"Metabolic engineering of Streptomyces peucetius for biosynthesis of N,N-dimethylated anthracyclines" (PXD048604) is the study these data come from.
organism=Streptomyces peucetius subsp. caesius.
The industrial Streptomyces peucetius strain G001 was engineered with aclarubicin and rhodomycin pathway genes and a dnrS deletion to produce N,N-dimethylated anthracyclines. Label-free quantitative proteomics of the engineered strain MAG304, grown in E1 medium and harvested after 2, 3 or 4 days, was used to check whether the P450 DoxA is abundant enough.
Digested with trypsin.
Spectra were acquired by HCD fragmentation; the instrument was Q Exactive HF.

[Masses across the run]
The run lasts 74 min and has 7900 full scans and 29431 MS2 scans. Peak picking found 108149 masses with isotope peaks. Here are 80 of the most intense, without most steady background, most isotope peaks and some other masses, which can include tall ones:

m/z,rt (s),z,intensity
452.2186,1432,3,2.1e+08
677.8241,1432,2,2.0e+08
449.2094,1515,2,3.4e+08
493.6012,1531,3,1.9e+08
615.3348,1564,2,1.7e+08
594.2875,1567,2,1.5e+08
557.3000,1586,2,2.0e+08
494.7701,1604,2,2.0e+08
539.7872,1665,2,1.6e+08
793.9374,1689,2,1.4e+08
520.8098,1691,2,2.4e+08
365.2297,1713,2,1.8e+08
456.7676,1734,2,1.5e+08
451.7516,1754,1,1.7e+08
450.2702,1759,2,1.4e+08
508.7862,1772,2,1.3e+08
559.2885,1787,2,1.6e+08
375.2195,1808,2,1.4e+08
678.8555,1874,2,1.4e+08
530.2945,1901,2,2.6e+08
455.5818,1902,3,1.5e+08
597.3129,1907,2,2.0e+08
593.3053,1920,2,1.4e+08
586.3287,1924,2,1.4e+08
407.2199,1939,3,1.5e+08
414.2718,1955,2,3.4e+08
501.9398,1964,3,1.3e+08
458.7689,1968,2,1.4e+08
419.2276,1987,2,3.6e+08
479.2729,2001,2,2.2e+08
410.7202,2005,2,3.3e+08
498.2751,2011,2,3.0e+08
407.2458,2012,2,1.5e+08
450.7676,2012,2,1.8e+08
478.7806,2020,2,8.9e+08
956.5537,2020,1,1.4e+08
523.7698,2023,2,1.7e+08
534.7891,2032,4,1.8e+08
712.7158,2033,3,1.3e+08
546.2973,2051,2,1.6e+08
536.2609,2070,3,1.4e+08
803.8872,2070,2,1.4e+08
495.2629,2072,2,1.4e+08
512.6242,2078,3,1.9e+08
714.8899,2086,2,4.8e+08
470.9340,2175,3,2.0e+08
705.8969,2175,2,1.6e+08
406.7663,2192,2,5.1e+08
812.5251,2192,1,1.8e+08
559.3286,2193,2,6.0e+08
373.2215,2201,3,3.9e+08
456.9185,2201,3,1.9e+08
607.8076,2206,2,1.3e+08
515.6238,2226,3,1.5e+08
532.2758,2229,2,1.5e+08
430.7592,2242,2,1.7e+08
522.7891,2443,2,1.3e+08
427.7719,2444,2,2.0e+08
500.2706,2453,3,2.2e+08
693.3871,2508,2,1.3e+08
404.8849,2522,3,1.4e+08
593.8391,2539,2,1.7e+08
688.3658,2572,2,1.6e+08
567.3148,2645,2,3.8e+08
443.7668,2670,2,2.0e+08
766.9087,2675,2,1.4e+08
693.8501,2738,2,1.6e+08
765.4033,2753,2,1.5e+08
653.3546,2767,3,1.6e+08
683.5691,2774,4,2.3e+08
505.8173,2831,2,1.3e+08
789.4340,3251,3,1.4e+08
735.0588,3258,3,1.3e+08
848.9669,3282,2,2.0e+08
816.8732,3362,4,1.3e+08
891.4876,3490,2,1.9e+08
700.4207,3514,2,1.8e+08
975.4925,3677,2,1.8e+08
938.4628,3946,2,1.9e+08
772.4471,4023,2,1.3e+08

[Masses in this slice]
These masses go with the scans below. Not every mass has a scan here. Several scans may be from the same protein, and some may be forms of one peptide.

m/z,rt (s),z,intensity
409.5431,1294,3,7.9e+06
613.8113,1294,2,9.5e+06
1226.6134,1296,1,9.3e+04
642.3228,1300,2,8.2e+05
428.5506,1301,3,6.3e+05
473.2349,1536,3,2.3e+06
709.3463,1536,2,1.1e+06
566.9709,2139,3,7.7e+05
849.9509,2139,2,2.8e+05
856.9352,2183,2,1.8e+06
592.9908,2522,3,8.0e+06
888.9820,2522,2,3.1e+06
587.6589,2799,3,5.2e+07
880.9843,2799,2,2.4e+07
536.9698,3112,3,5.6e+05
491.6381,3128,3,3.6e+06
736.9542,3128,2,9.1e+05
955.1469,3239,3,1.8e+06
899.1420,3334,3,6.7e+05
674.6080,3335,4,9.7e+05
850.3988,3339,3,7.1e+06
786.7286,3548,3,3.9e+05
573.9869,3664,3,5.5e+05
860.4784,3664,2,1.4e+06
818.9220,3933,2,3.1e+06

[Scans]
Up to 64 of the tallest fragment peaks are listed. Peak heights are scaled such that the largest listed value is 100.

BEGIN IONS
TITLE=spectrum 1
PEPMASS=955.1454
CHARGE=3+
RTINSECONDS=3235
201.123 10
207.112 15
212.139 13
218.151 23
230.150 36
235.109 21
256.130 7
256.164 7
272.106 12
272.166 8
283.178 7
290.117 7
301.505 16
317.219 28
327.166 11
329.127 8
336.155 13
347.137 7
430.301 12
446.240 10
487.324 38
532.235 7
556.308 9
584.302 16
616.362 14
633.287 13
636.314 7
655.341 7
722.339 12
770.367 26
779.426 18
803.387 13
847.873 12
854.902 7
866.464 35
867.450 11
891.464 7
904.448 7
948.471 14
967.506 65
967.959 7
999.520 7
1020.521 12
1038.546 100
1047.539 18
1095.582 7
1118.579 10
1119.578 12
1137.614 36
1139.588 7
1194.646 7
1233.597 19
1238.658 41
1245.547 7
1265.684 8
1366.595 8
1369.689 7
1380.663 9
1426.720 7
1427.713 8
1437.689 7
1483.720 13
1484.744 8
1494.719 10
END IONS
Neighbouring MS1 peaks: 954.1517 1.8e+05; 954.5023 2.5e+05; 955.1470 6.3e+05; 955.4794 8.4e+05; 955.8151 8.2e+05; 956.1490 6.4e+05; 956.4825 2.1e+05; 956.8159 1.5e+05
Fragment ions: 218.151 -> y2 +AK | 317.219 -> y3 +V | 430.301 -> y4 +I | 487.324 -> y5 +G | 616.362 -> y6 +E | 779.426 -> y7 +Y | 866.464 -> y8 +S | 967.506 -> y9 +T | 1038.546 -> y10 +A | 1137.614 -> y11 +V | 1238.658 -> y12 +T | 1369.689 -> y13 +M | 1426.720 -> y14 +G | 1483.720 -> y15 +G | 235.109 -> b2 +YA | 336.155 -> b3 +T | 891.464 -> b9 | 446.240 -> b9^2 | 948.471 -> b10 +G | 1047.539 -> b11 +V | 1118.579 -> b12 +A | 1233.597 -> b13 +D | 1380.663 -> b14 +F | 1437.689 -> b15 +G | 1494.719 -> b16 +G | 201.123 -> y2-NH3 | 1020.521 -> y10-H2O | 854.902 -> b18-H2O^2 | 904.448 -> b19-H2O^2 | 207.112 -> a2 | 212.139 -> internal TK-H2O | 230.150 -> internal TK | 256.130 -> internal PGT | 272.106 -> internal GMT-H2O | 283.178 -> internal KPG | 290.117 -> internal GMT | 327.166 -> internal PGTA | 347.137 -> internal GGMT | 1119.578 -> b12 M+1 | 1427.713 -> y14 M+1
ID: YATKPGTATGVADFGGMTVATSYEGIVAK
Certainty: near certain, 99%
Lower-ranked matches: none close

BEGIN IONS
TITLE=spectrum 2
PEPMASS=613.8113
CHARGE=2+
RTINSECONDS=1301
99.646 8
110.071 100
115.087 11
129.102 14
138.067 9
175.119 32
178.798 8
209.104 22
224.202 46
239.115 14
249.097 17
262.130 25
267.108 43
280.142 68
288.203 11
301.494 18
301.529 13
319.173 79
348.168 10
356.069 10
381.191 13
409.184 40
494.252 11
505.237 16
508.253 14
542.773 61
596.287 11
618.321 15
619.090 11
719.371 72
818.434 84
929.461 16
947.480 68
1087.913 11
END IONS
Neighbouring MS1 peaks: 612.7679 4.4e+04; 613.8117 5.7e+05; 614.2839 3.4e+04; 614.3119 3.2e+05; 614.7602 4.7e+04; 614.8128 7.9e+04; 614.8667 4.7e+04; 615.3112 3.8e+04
Fragment ions: 175.119 -> y1 +R | 319.173 -> y3 +GS | 505.237 -> y5 +AD | 618.321 -> y6 +L | 719.371 -> y7 +T | 818.434 -> y8 +V | 947.480 -> y9 +E | 542.773 -> y10^2 +H | 280.142 -> b3 +AAH | 409.184 -> b4 +E | 508.253 -> b5 +V | 929.461 -> y9-H2O | 262.130 -> b3-H2O | 115.087 -> a2 | 381.191 -> a4 | 209.104 -> internal AH | 239.115 -> internal HE-CO | 249.097 -> internal HE-H2O | 267.108 -> internal HE | 110.071 -> imm. H
ID: AAHEVTLADGSR
Certainty: near certain, 99%
Lower-ranked matches: none close

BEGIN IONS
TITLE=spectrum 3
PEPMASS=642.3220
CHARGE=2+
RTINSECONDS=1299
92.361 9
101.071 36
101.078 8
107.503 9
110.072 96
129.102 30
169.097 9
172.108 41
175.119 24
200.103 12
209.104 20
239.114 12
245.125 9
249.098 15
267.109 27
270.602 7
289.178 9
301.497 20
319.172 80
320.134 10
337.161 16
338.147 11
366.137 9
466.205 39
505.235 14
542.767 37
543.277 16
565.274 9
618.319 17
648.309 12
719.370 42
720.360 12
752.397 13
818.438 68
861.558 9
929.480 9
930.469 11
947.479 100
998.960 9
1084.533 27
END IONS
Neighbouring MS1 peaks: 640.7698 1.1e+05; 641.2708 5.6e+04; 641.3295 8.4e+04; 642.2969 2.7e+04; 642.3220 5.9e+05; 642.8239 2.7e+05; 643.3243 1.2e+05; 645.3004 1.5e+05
Against scan 2, this peptide measures about 57.02 Da heavier. The peaks in common include scan 2's y1, y3, y5, y6, y7, y8, y9 and y10^2. Moved by the same mass: that scan's b3 to 337.161, b4 to 466.205, b5 to 565.274.
Fragment ions: 175.119 -> y1 +R | 319.172 -> y3 +GS | 505.235 -> y5 +AD | 618.319 -> y6 +L | 719.370 -> y7 +T | 818.438 -> y8 +V | 947.479 -> y9 +E | 1084.533 -> y10 +H | 542.767 -> y10^2 | 200.103 -> b2 +[+57.0215]-AA | 337.161 -> b3 +H | 466.205 -> b4 +E | 565.274 -> b5 +V | 245.125 -> y2-NH3 | 648.309 -> b6-H2O | 101.071 -> a1 | 172.108 -> a2 | 209.104 -> internal AH | 239.114 -> internal HE-CO | 249.098 -> internal HE-H2O | 267.109 -> internal HE | 320.134 -> internal AHE-H2O | 338.147 -> internal AHE | 110.072 -> imm. H
ID: [+57.0215]-AAHEVTLADGSR
Certainty: likely, 75%
Lower-ranked matches: none close

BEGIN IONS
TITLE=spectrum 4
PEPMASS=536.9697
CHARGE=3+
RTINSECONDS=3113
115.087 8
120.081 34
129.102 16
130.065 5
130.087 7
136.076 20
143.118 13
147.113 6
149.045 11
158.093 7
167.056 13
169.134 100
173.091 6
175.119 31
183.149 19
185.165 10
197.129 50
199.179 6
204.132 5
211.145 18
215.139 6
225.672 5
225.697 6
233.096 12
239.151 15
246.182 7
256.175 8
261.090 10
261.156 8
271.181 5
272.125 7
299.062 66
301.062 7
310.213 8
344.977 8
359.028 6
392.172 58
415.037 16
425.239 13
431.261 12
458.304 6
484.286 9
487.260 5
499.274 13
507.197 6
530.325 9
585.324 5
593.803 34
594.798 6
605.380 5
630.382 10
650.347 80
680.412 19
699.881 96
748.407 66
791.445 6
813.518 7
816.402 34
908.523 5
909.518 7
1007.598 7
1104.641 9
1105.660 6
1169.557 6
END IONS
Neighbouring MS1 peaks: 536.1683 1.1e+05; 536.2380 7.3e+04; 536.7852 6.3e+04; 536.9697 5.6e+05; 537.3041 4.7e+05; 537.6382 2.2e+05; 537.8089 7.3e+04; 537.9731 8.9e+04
Fragment ions: 175.119 -> y1 +R | 392.172 -> y3 +C[+57.0215]G | 507.197 -> y4 +D | 816.402 -> y7 +PLV | 593.803 -> y10^2 +DVR | 650.347 -> y11^2 +L | 699.881 -> y12^2 +V | 748.407 -> y13^2 +P | 499.274 -> y13^3 | 211.145 -> b2 +IP | 310.213 -> b3 +V | 158.093 -> y1-NH3 | 183.149 -> a2 | 169.134 -> internal PV-CO | 197.129 -> internal PV | 256.175 -> internal VR | 425.239 -> internal PVLD | 484.286 -> internal LDVR | 680.412 -> internal PVLDVR
ID: IPVLDVRPLVDC[+57.0215]GR
Certainty: near certain, 99%
Lower-ranked matches: none close

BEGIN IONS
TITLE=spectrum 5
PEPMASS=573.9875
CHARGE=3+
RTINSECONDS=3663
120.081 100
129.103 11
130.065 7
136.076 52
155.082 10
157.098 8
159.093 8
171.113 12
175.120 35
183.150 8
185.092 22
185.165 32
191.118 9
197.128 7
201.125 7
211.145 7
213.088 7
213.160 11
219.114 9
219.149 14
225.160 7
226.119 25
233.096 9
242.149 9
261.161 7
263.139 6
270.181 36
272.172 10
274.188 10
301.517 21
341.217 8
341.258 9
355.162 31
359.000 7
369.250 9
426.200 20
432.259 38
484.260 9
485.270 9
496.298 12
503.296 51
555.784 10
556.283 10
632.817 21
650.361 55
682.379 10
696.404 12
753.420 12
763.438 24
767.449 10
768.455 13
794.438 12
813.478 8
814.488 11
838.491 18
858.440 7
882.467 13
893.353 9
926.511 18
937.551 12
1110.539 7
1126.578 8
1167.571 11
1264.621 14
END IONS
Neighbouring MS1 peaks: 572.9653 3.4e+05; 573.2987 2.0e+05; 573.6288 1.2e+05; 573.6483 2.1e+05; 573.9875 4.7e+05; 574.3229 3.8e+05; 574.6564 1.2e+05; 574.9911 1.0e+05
Fragment ions: 175.120 -> y1 +R | 274.188 -> y2 +V | 432.259 -> y4 +GT | 503.296 -> y5 +A | 650.361 -> y6 +F | 763.438 -> y7 +L | 926.511 -> y8 +Y | 1126.578 -> y10 +EA | 484.260 -> y13^3 +VPQ | 171.113 -> b2 +LG | 270.181 -> b3 +V | 369.250 -> b4 +V | 794.438 -> b8 | 341.258 -> a4 | 129.103 -> internal GV-CO | 157.098 -> internal GV | 191.118 -> internal FA-CO | 197.128 -> internal VP | 201.125 -> internal TV | 219.114 -> internal FA | 226.119 -> internal PQ | 261.161 -> internal LF | 355.162 -> internal PQE | 426.200 -> internal PQEA | 120.081 -> imm. F | 136.076 -> imm. Y
ID: LGVVPQEAYLFAGTVR
Certainty: near certain, 99%
Lower-ranked matches: none close

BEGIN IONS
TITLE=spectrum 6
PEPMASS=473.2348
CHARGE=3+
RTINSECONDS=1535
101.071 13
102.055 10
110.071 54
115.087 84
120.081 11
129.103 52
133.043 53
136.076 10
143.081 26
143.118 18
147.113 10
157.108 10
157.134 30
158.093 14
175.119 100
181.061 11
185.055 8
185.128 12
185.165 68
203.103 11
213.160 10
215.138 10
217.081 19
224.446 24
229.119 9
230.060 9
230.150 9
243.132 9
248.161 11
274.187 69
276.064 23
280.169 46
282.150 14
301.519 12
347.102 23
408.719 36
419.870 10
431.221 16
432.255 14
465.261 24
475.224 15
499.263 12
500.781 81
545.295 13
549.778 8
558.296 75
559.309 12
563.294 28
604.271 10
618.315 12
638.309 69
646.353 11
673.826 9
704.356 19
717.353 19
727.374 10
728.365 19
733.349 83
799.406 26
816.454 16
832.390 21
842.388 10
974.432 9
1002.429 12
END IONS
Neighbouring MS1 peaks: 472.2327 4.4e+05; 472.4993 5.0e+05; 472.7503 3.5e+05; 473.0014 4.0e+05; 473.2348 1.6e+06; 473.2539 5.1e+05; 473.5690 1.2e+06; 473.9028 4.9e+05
Fragment ions: 175.119 -> y1 +R | 274.187 -> y2 +V | 280.169 -> y4^2 +RE | 408.719 -> y7^2 +AAD | 465.261 -> y8^2 +L | 500.781 -> y9^2 +A | 558.296 -> y10^2 +D | 638.309 -> y11^2 +C[+57.0215] | 673.826 -> y12^2 +A | 143.081 -> b2 +AA | 157.108 -> y1-H2O | 158.093 -> y1-NH3 | 728.365 -> y6-NH3 | 799.406 -> y7-NH3 | 549.778 -> y10-NH3^2 | 115.087 -> a2 | 157.134 -> internal AL-CO | 185.128 -> internal AL | 229.119 -> internal EV | 276.064 -> internal C[+57.0215]D | 347.102 -> internal AC[+57.0215]D | 102.055 -> imm. E | 133.043 -> imm. C(cam)
ID: AAC[+57.0215]DALAADREVR
Certainty: near certain, 99%
Lower-ranked matches: none close

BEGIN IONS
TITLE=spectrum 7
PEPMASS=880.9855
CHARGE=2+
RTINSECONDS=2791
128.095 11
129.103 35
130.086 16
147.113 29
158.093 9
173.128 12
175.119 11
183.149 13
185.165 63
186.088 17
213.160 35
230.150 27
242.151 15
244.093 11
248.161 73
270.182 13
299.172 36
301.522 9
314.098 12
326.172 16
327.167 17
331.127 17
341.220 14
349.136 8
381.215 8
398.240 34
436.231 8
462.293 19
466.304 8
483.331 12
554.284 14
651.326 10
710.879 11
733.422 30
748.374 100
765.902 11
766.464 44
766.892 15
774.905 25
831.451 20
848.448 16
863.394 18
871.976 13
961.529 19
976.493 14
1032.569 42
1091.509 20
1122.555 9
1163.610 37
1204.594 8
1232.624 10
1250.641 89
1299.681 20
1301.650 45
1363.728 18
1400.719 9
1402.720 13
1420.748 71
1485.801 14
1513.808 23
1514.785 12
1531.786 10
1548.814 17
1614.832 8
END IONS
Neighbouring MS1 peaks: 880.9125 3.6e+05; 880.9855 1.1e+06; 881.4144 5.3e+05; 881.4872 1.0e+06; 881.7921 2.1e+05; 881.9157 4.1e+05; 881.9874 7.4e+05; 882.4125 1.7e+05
Fragment ions: 147.113 -> y1 +K | 248.161 -> y2 +T | 462.293 -> y4 +TI | 733.422 -> y6 +RD | 848.448 -> y7 +D | 961.529 -> y8 +I | 1032.569 -> y9 +A | 1163.610 -> y10 +M | 1250.641 -> y11 +S | 1363.728 -> y12 +L | 1420.748 -> y13 +G | 710.879 -> y13^2 | 1548.814 -> y14 +Q | 774.905 -> y14^2 | 831.451 -> y15^2 +L | 213.160 -> b2 +VL | 341.220 -> b3 +Q | 398.240 -> b4 +G | 1299.681 -> b12 | 1400.719 -> b13 +T | 1513.808 -> b14 +I | 129.103 -> y1-H2O | 130.086 -> y1-NH3 | 230.150 -> y2-H2O | 1232.624 -> y11-H2O | 1531.786 -> y14-NH3 | 765.902 -> y14-H2O^2 | 381.215 -> b4-NH3 | 185.165 -> a2 | 1485.801 -> a14 | 871.976 -> prec-H2O^2 | 158.093 -> internal QG-CO | 186.088 -> internal QG | 242.151 -> internal LQ | 299.172 -> internal LQG
ID: VLQGLSMAIDRDTITK
Certainty: near certain, 99%
Lower-ranked matches: none close
Probable second peptide in the scan: ESDQPLDLDPSQGFGR [z=2] - 175.119 -> y1 | 436.231 -> y4 | 651.326 -> y6 | 748.374 -> y7 | 1091.509 -> y10 | 1204.594 -> y11 | 1301.650 -> y12

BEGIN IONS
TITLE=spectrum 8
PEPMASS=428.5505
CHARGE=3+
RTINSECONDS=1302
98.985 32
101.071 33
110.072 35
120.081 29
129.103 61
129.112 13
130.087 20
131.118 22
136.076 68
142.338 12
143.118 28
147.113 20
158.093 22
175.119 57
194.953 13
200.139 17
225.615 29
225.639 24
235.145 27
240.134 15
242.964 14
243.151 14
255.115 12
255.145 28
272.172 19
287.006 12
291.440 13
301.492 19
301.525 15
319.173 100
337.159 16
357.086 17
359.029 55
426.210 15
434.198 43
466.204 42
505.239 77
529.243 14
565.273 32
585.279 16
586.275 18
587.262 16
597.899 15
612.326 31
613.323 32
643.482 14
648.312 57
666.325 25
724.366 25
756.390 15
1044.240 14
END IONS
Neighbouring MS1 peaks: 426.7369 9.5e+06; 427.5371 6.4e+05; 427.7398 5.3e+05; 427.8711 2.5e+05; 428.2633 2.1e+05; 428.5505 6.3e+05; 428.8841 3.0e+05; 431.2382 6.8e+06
Compared with scan 2, this peptide measures about 57.02 Da heavier. Shared peaks include that scan's y1, y3 and y5. Shifted by that mass: scan 2's b3 to 337.159, b4 to 466.204, b5 to 565.273.
Fragment ions: 175.119 -> y1 +R | 319.173 -> y3 +GS | 434.198 -> y4 +D | 505.239 -> y5 +A | 337.159 -> b3 +[+57.0215]-AAH | 466.204 -> b4 +E | 565.273 -> b5 +V | 666.325 -> b6 +T | 158.093 -> y1-NH3 | 648.312 -> b6-H2O | 101.071 -> a1 | 110.072 -> imm. H | 129.112 -> imm. R
ID: [+57.0215]-AAHEVTLADGSR
Certainty: toss-up, 55%
Lower-ranked matches: AAH[+57.0215]EVTLADGSR (long shot, 15%)
Positional isomers that this scan does not fully resolve.

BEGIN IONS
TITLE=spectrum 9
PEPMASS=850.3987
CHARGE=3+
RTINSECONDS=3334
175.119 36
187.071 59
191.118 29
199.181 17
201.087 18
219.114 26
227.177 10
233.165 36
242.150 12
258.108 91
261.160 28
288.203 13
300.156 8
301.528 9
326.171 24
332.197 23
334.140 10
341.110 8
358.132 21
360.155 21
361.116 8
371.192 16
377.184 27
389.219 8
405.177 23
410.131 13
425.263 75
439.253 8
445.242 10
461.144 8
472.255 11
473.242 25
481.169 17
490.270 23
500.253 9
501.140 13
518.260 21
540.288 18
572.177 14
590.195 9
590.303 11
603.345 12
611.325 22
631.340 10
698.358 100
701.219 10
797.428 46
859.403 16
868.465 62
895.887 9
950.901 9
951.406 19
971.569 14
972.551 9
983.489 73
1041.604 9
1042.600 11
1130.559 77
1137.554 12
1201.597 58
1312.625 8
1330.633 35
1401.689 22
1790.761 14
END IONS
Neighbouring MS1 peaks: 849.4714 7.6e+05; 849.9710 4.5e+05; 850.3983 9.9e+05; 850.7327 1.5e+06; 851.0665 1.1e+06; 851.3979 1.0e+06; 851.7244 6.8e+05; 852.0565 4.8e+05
Fragment ions: 175.119 -> y1 +R | 288.203 -> y2 +I | 425.263 -> y3 +H | 540.288 -> y4 +D | 611.325 -> y5 +A | 698.358 -> y6 +S | 797.428 -> y7 +V | 868.465 -> y8 +A | 983.489 -> y9 +D | 1130.559 -> y10 +F | 1201.597 -> y11 +A | 1330.633 -> y12 +E | 1790.761 -> y17 | 895.887 -> y17^2 | 187.071 -> b2 +GE | 258.108 -> b3 +A | 405.177 -> b4 +F | 518.260 -> b5 +L | 631.340 -> b6 +L | 1312.625 -> y12-H2O | 951.406 -> y18-NH3^2 | 500.253 -> b5-H2O | 377.184 -> a4 | 603.345 -> a6 | 191.118 -> internal AF-CO | 199.181 -> internal LL-CO | 201.087 -> internal EA | 219.114 -> internal AF | 227.177 -> internal LL | 233.165 -> internal FL-CO | 242.150 -> internal LQ | 261.160 -> internal FL | 332.197 -> internal AFL | 334.140 -> internal AFD | 361.116 -> internal C[+57.0215]AE
ID: GEAFLLQGGDC[+57.0215]AEAFDAVSADHIR
Certainty: near certain, 99%
Lower-ranked matches: none close

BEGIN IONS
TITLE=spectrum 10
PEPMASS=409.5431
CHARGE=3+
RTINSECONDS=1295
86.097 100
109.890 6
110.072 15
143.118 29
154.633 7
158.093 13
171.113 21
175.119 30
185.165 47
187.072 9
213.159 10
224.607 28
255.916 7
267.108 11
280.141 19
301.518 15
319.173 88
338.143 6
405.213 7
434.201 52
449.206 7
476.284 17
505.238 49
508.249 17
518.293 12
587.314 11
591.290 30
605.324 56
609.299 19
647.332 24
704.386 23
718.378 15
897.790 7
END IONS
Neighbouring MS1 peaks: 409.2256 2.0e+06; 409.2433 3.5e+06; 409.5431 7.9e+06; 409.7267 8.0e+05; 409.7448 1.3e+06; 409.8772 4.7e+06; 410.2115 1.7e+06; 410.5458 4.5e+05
Same neutral mass as scan 2, at another charge and at about the same time. The peaks in common include scan 2's b3, b5, y1, y3 and y5.
Fragment ions: 175.119 -> y1 +R | 319.173 -> y3 +GS | 434.201 -> y4 +D | 505.238 -> y5 +A | 280.141 -> b3 +AAH | 508.249 -> b5 +EV | 609.299 -> b6 +T | 158.093 -> y1-NH3 | 591.290 -> b6-H2O | 187.072 -> internal AD | 267.108 -> internal HE | 86.097 -> imm. L/I | 110.072 -> imm. H
ID: AAHEVTLADGSR
Certainty: near certain, 99%
Lower-ranked matches: none close

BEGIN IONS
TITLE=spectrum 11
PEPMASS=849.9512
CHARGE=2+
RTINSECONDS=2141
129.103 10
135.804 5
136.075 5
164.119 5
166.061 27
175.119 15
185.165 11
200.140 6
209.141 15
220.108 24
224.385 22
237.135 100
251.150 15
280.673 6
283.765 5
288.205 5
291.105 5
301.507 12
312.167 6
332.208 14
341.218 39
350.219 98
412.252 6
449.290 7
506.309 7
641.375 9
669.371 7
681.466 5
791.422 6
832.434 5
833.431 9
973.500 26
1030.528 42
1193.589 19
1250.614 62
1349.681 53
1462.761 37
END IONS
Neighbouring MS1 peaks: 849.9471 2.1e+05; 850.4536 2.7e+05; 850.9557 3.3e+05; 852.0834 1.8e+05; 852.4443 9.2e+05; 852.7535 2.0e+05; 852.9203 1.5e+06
Fragment ions: 175.119 -> y1 +R | 973.500 -> y10 | 1030.528 -> y11 +G | 1193.589 -> y12 +Y | 1250.614 -> y13 +G | 1349.681 -> y14 +V | 1462.761 -> y15 +L | 237.135 -> b2 +VH | 350.219 -> b3 +L | 449.290 -> b4 +V | 506.309 -> b5 +G | 669.371 -> b6 +Y | 332.208 -> b3-H2O | 209.141 -> a2 | 641.375 -> a6 | 251.150 -> internal HL | 136.075 -> imm. Y
ID: VHLVGYGPSASTIGANR
Certainty: very likely, 90%
Lower-ranked matches: none close

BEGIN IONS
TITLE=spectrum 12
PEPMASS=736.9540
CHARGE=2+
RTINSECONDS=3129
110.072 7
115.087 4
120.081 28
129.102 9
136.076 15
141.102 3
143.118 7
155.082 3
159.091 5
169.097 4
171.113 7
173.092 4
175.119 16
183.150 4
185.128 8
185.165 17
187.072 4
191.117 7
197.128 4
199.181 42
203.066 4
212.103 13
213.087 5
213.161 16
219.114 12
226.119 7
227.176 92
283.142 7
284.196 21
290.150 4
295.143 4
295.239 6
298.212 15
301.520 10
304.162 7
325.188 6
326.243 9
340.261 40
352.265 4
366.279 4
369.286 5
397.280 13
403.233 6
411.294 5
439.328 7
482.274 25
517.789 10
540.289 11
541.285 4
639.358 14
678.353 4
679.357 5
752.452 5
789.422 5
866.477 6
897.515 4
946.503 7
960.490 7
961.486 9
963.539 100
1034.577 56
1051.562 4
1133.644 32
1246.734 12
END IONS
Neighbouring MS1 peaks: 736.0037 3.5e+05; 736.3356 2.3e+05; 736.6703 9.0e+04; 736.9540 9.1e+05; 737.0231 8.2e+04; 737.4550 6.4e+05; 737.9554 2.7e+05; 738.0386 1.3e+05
Fragment ions: 175.119 -> y1 +R | 304.162 -> y2 +E | 403.233 -> y3 +V | 540.289 -> y4 +H | 639.358 -> y5 +V | 963.539 -> y8 +PNI | 482.274 -> y8^2 | 1034.577 -> y9 +A | 517.789 -> y9^2 | 1133.644 -> y10 +V | 1246.734 -> y11 +L | 227.176 -> b2 +LL | 340.261 -> b3 +L | 439.328 -> b4 +V | 199.181 -> a2 | 141.102 -> internal AP-CO | 143.118 -> internal VA-CO | 169.097 -> internal AP | 171.113 -> internal VA | 185.165 -> internal LV-CO | 212.103 -> internal PN | 213.161 -> internal LV | 283.142 -> internal APN | 284.196 -> internal LVA | 325.188 -> internal PNI | 326.243 -> internal LLV | 397.280 -> internal LLVA | 110.072 -> imm. H
ID: LLLVAPNIVHVER
Certainty: near certain, 99%
Lower-ranked matches: none close

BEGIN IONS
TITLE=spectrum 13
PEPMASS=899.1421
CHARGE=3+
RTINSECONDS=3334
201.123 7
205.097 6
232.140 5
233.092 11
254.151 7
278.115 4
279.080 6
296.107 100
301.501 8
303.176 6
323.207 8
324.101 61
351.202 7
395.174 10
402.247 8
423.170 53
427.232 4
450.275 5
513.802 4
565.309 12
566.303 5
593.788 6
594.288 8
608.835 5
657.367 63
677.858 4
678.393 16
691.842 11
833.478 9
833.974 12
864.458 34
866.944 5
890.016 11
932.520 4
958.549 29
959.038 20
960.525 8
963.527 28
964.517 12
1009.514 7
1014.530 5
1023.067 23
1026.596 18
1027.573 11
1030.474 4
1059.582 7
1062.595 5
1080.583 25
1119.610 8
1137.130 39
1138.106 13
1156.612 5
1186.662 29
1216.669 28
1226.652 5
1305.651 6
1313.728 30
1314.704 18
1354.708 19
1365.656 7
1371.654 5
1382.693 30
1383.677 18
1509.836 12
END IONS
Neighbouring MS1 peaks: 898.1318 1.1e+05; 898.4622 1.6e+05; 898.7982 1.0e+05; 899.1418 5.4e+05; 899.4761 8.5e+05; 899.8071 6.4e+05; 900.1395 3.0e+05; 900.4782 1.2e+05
Fragment ions: 232.140 -> y2 +GR | 303.176 -> y3 +A | 402.247 -> y4 +V | 565.309 -> y5 +Y | 678.393 -> y6 +L | 864.458 -> y8 +GE | 963.527 -> y9 +V | 1062.595 -> y10 +V | 1119.610 -> y11 +G | 1216.669 -> y12 +P | 608.835 -> y12^2 | 1313.728 -> y13 +P | 657.367 -> y13^2 | 1509.836 -> y15 +PV | 833.478 -> y16^2 +R | 890.016 -> y17^2 +L | 958.549 -> y18^2 +H | 1023.067 -> y19^2 +E | 1080.583 -> y20^2 +D | 1137.130 -> y21^2 +L | 1186.662 -> y22^2 +V | 324.101 -> b2 +C[+57.0215]Y | 423.170 -> b3 +V | 1030.474 -> b8 | 593.788 -> b9^2 +R | 1382.693 -> b11 +PV | 691.842 -> b11^2 | 866.944 -> b15^2 | 1009.514 -> b18^2 +VGE | 1365.656 -> b11-NH3 | 296.107 -> a2 | 395.174 -> a3 | 254.151 -> internal PGV | 351.202 -> internal VPPG | 594.288 -> b9^2 M+1 | 833.974 -> y16^2 M+1
ID: C[+57.0215]YVLDEHLRPVPPGVVGELYVAGR
Certainty: near certain, 99%
Lower-ranked matches: none close

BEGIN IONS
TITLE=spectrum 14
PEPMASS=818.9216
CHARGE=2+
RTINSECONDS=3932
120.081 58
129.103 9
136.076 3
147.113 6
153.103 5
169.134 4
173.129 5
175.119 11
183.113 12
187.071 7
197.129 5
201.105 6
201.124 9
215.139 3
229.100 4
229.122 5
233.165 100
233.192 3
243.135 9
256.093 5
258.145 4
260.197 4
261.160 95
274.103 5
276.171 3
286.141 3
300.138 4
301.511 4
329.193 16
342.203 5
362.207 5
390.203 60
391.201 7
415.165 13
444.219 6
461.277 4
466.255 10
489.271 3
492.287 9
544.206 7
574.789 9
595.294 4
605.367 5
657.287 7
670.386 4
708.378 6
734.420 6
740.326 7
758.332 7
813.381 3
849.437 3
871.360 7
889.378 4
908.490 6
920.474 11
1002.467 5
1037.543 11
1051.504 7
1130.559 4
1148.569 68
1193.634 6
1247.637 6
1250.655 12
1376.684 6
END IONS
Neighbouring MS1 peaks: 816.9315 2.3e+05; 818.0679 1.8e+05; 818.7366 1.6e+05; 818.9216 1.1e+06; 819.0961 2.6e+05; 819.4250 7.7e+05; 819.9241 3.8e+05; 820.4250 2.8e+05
Fragment ions: 147.113 -> y1 +K | 260.197 -> y2 +L | 492.287 -> y4 +TM | 605.367 -> y5 +L | 849.437 -> y7 +DE | 920.474 -> y8 +A | 1148.569 -> y10 +PM | 574.789 -> y10^2 | 1247.637 -> y11 +V | 1376.684 -> y12 +E | 261.160 -> b2 +FL | 390.203 -> b3 +E | 489.271 -> b4 +V | 129.103 -> y1-H2O | 1130.559 -> y10-H2O | 233.165 -> a2 | 362.207 -> a3 | 461.277 -> a4 | 169.134 -> internal VP-CO | 187.071 -> internal AD | 197.129 -> internal VP | 201.105 -> internal PM-CO | 215.139 -> internal LT | 229.100 -> internal PM | 243.135 -> internal LE | 300.138 -> internal PMA | 342.203 -> internal LEV | 415.165 -> internal PMAD | 544.206 -> internal PMADE | 657.287 -> internal PMADEL | 120.081 -> imm. F
ID: FLEVPMADELTMLK
Certainty: near certain, 99%
Lower-ranked matches: none close

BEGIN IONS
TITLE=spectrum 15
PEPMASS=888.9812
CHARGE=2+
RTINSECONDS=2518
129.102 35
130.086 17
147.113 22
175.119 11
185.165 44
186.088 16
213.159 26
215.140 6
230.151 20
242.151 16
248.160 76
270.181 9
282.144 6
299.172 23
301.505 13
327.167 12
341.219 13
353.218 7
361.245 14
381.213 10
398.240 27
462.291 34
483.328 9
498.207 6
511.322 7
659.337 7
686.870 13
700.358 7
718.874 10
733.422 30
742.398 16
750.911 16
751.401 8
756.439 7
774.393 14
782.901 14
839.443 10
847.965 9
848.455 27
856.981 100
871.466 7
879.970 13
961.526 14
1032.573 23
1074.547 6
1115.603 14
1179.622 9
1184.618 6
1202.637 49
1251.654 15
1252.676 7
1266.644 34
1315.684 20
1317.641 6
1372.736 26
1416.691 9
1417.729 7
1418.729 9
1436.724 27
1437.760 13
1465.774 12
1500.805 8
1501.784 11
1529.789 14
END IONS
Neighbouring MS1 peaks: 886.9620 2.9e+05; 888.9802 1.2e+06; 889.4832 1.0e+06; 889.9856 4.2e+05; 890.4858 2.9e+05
Against scan 7, this peptide measures about 15.99 Da heavier. The peaks in common include scan 7's b4, y1, y2, y4, y6, y7, y8 and y9. Moved by the same mass: scan 7's b12 to 1315.684, b13 to 1416.691, b14 to 1529.789, y10 to 1179.622, y11 to 1266.644.
Fragment ions: 147.113 -> y1 +K | 248.160 -> y2 +T | 361.245 -> y3 +I | 462.291 -> y4 +T | 733.422 -> y6 +RD | 848.455 -> y7 +D | 961.526 -> y8 +I | 1032.573 -> y9 +A | 1179.622 -> y10 +M[+15.9949] | 1266.644 -> y11 +S | 1436.724 -> y13 +GL | 718.874 -> y13^2 | 782.901 -> y14^2 +Q | 839.443 -> y15^2 +L | 213.159 -> b2 +VL | 341.219 -> b3 +Q | 398.240 -> b4 +G | 511.322 -> b5 +L | 1315.684 -> b12 | 1416.691 -> b13 +T | 1529.789 -> b14 +I | 129.102 -> y1-H2O | 130.086 -> y1-NH3 | 230.151 -> y2-H2O | 1115.603 -> y10-CH4SO | 1202.637 -> y11-CH4SO | 1372.736 -> y13-CH4SO | 1418.729 -> y13-H2O | 686.870 -> y13-CH4SO^2 | 1500.805 -> y14-CH4SO | 774.393 -> y14-NH3^2 | 381.213 -> b4-NH3 | 700.358 -> b13-NH3^2 | 185.165 -> a2 | 483.328 -> a5 | 856.981 -> prec-CH4SO^2 | 879.970 -> prec-H2O^2 | 186.088 -> internal QG | 215.140 -> internal TI | 242.151 -> internal LQ | 299.172 -> internal LQG
ID: VLQGLSM[+15.9949]AIDRDTITK
Certainty: near certain, 99%
Lower-ranked matches: none close

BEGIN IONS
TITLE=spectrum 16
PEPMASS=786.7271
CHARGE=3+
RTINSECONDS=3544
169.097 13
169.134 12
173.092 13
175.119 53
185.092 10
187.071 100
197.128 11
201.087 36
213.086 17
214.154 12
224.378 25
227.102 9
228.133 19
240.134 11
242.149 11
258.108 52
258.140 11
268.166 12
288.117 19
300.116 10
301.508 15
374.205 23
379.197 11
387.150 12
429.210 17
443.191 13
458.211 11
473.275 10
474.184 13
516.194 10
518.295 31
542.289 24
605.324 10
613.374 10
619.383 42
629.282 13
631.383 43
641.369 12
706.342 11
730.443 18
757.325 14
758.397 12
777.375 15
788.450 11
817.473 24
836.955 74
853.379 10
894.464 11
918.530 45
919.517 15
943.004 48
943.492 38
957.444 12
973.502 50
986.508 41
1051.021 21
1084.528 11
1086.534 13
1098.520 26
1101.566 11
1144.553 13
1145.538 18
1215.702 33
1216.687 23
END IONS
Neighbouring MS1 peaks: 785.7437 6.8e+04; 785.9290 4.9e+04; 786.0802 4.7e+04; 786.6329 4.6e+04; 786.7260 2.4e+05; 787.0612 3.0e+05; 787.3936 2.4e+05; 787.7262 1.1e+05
Fragment ions: 175.119 -> y1 +R | 518.295 -> y4 +TLE | 631.383 -> y5 +L | 730.443 -> y6 +V | 817.473 -> y7 +S | 918.530 -> y8 +T | 1215.702 -> y11 +PSL | 836.955 -> y14^2 +WRD | 894.464 -> y15^2 +D | 943.004 -> y16^2 +P | 986.508 -> y17^2 +S | 1051.021 -> y18^2 +E | 1086.534 -> y19^2 +A | 187.071 -> b2 +DA | 258.108 -> b3 +A | 387.150 -> b4 +E | 474.184 -> b5 +S | 613.374 -> y5-H2O | 173.092 -> internal AE-CO | 185.092 -> internal SP | 201.087 -> internal AE | 213.086 -> internal PD | 288.117 -> internal AES | 300.116 -> internal SPD | 458.211 -> internal DWR
ID: DAAESPDWRDPSLTSVLTLER
Certainty: near certain, 99%
Lower-ranked matches: none close

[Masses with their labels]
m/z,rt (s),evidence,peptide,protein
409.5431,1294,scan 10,AAHEVTLADGSR,-
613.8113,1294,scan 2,AAHEVTLADGSR,-
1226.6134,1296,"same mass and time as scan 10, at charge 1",AAHEVTLADGSR,-
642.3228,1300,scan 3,[+57.0215]-AAHEVTLADGSR (uncertain),-
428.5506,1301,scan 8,[+57.0215]-AAHEVTLADGSR (uncertain),-
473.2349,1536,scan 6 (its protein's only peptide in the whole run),AAC[+57.0215]DALAADREVR,Enoyl-CoA hydratase-related protein (A0ABY6IAN0) (rests on one peptide)
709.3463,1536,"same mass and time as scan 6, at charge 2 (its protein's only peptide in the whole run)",AAC[+57.0215]DALAADREVR,Enoyl-CoA hydratase-related protein (A0ABY6IAN0) (rests on one peptide)
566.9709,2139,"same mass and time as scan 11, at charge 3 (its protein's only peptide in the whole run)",VHLVGYGPSASTIGANR,NAD(P)/FAD-dependent oxidoreductase (A0ABY6I213) (rests on one peptide)
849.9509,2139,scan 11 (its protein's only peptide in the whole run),VHLVGYGPSASTIGANR,NAD(P)/FAD-dependent oxidoreductase (A0ABY6I213) (rests on one peptide)
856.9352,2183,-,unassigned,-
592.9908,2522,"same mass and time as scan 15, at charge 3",VLQGLSM[+15.9949]AIDRDTITK,-
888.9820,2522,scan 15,VLQGLSM[+15.9949]AIDRDTITK,-
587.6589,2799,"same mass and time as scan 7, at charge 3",VLQGLSMAIDRDTITK,-
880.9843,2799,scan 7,VLQGLSMAIDRDTITK,-
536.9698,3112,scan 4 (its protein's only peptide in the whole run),IPVLDVRPLVDC[+57.0215]GR,glgE (rests on one peptide)
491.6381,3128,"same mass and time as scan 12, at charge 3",LLLVAPNIVHVER,-
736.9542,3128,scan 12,LLLVAPNIVHVER,-
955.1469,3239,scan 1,YATKPGTATGVADFGGMTVATSYEGIVAK,-
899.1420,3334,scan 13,C[+57.0215]YVLDEHLRPVPPGVVGELYVAGR,-
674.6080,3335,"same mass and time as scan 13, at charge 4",C[+57.0215]YVLDEHLRPVPPGVVGELYVAGR,-
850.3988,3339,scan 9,GEAFLLQGGDC[+57.0215]AEAFDAVSADHIR,-
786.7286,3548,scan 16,DAAESPDWRDPSLTSVLTLER,-
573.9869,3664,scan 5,LGVVPQEAYLFAGTVR,ABC transporter ATP-binding protein/permease (A0ABY6I5E4)
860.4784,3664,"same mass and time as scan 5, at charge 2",LGVVPQEAYLFAGTVR,ABC transporter ATP-binding protein/permease (A0ABY6I5E4)
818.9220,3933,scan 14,FLEVPMADELTMLK,-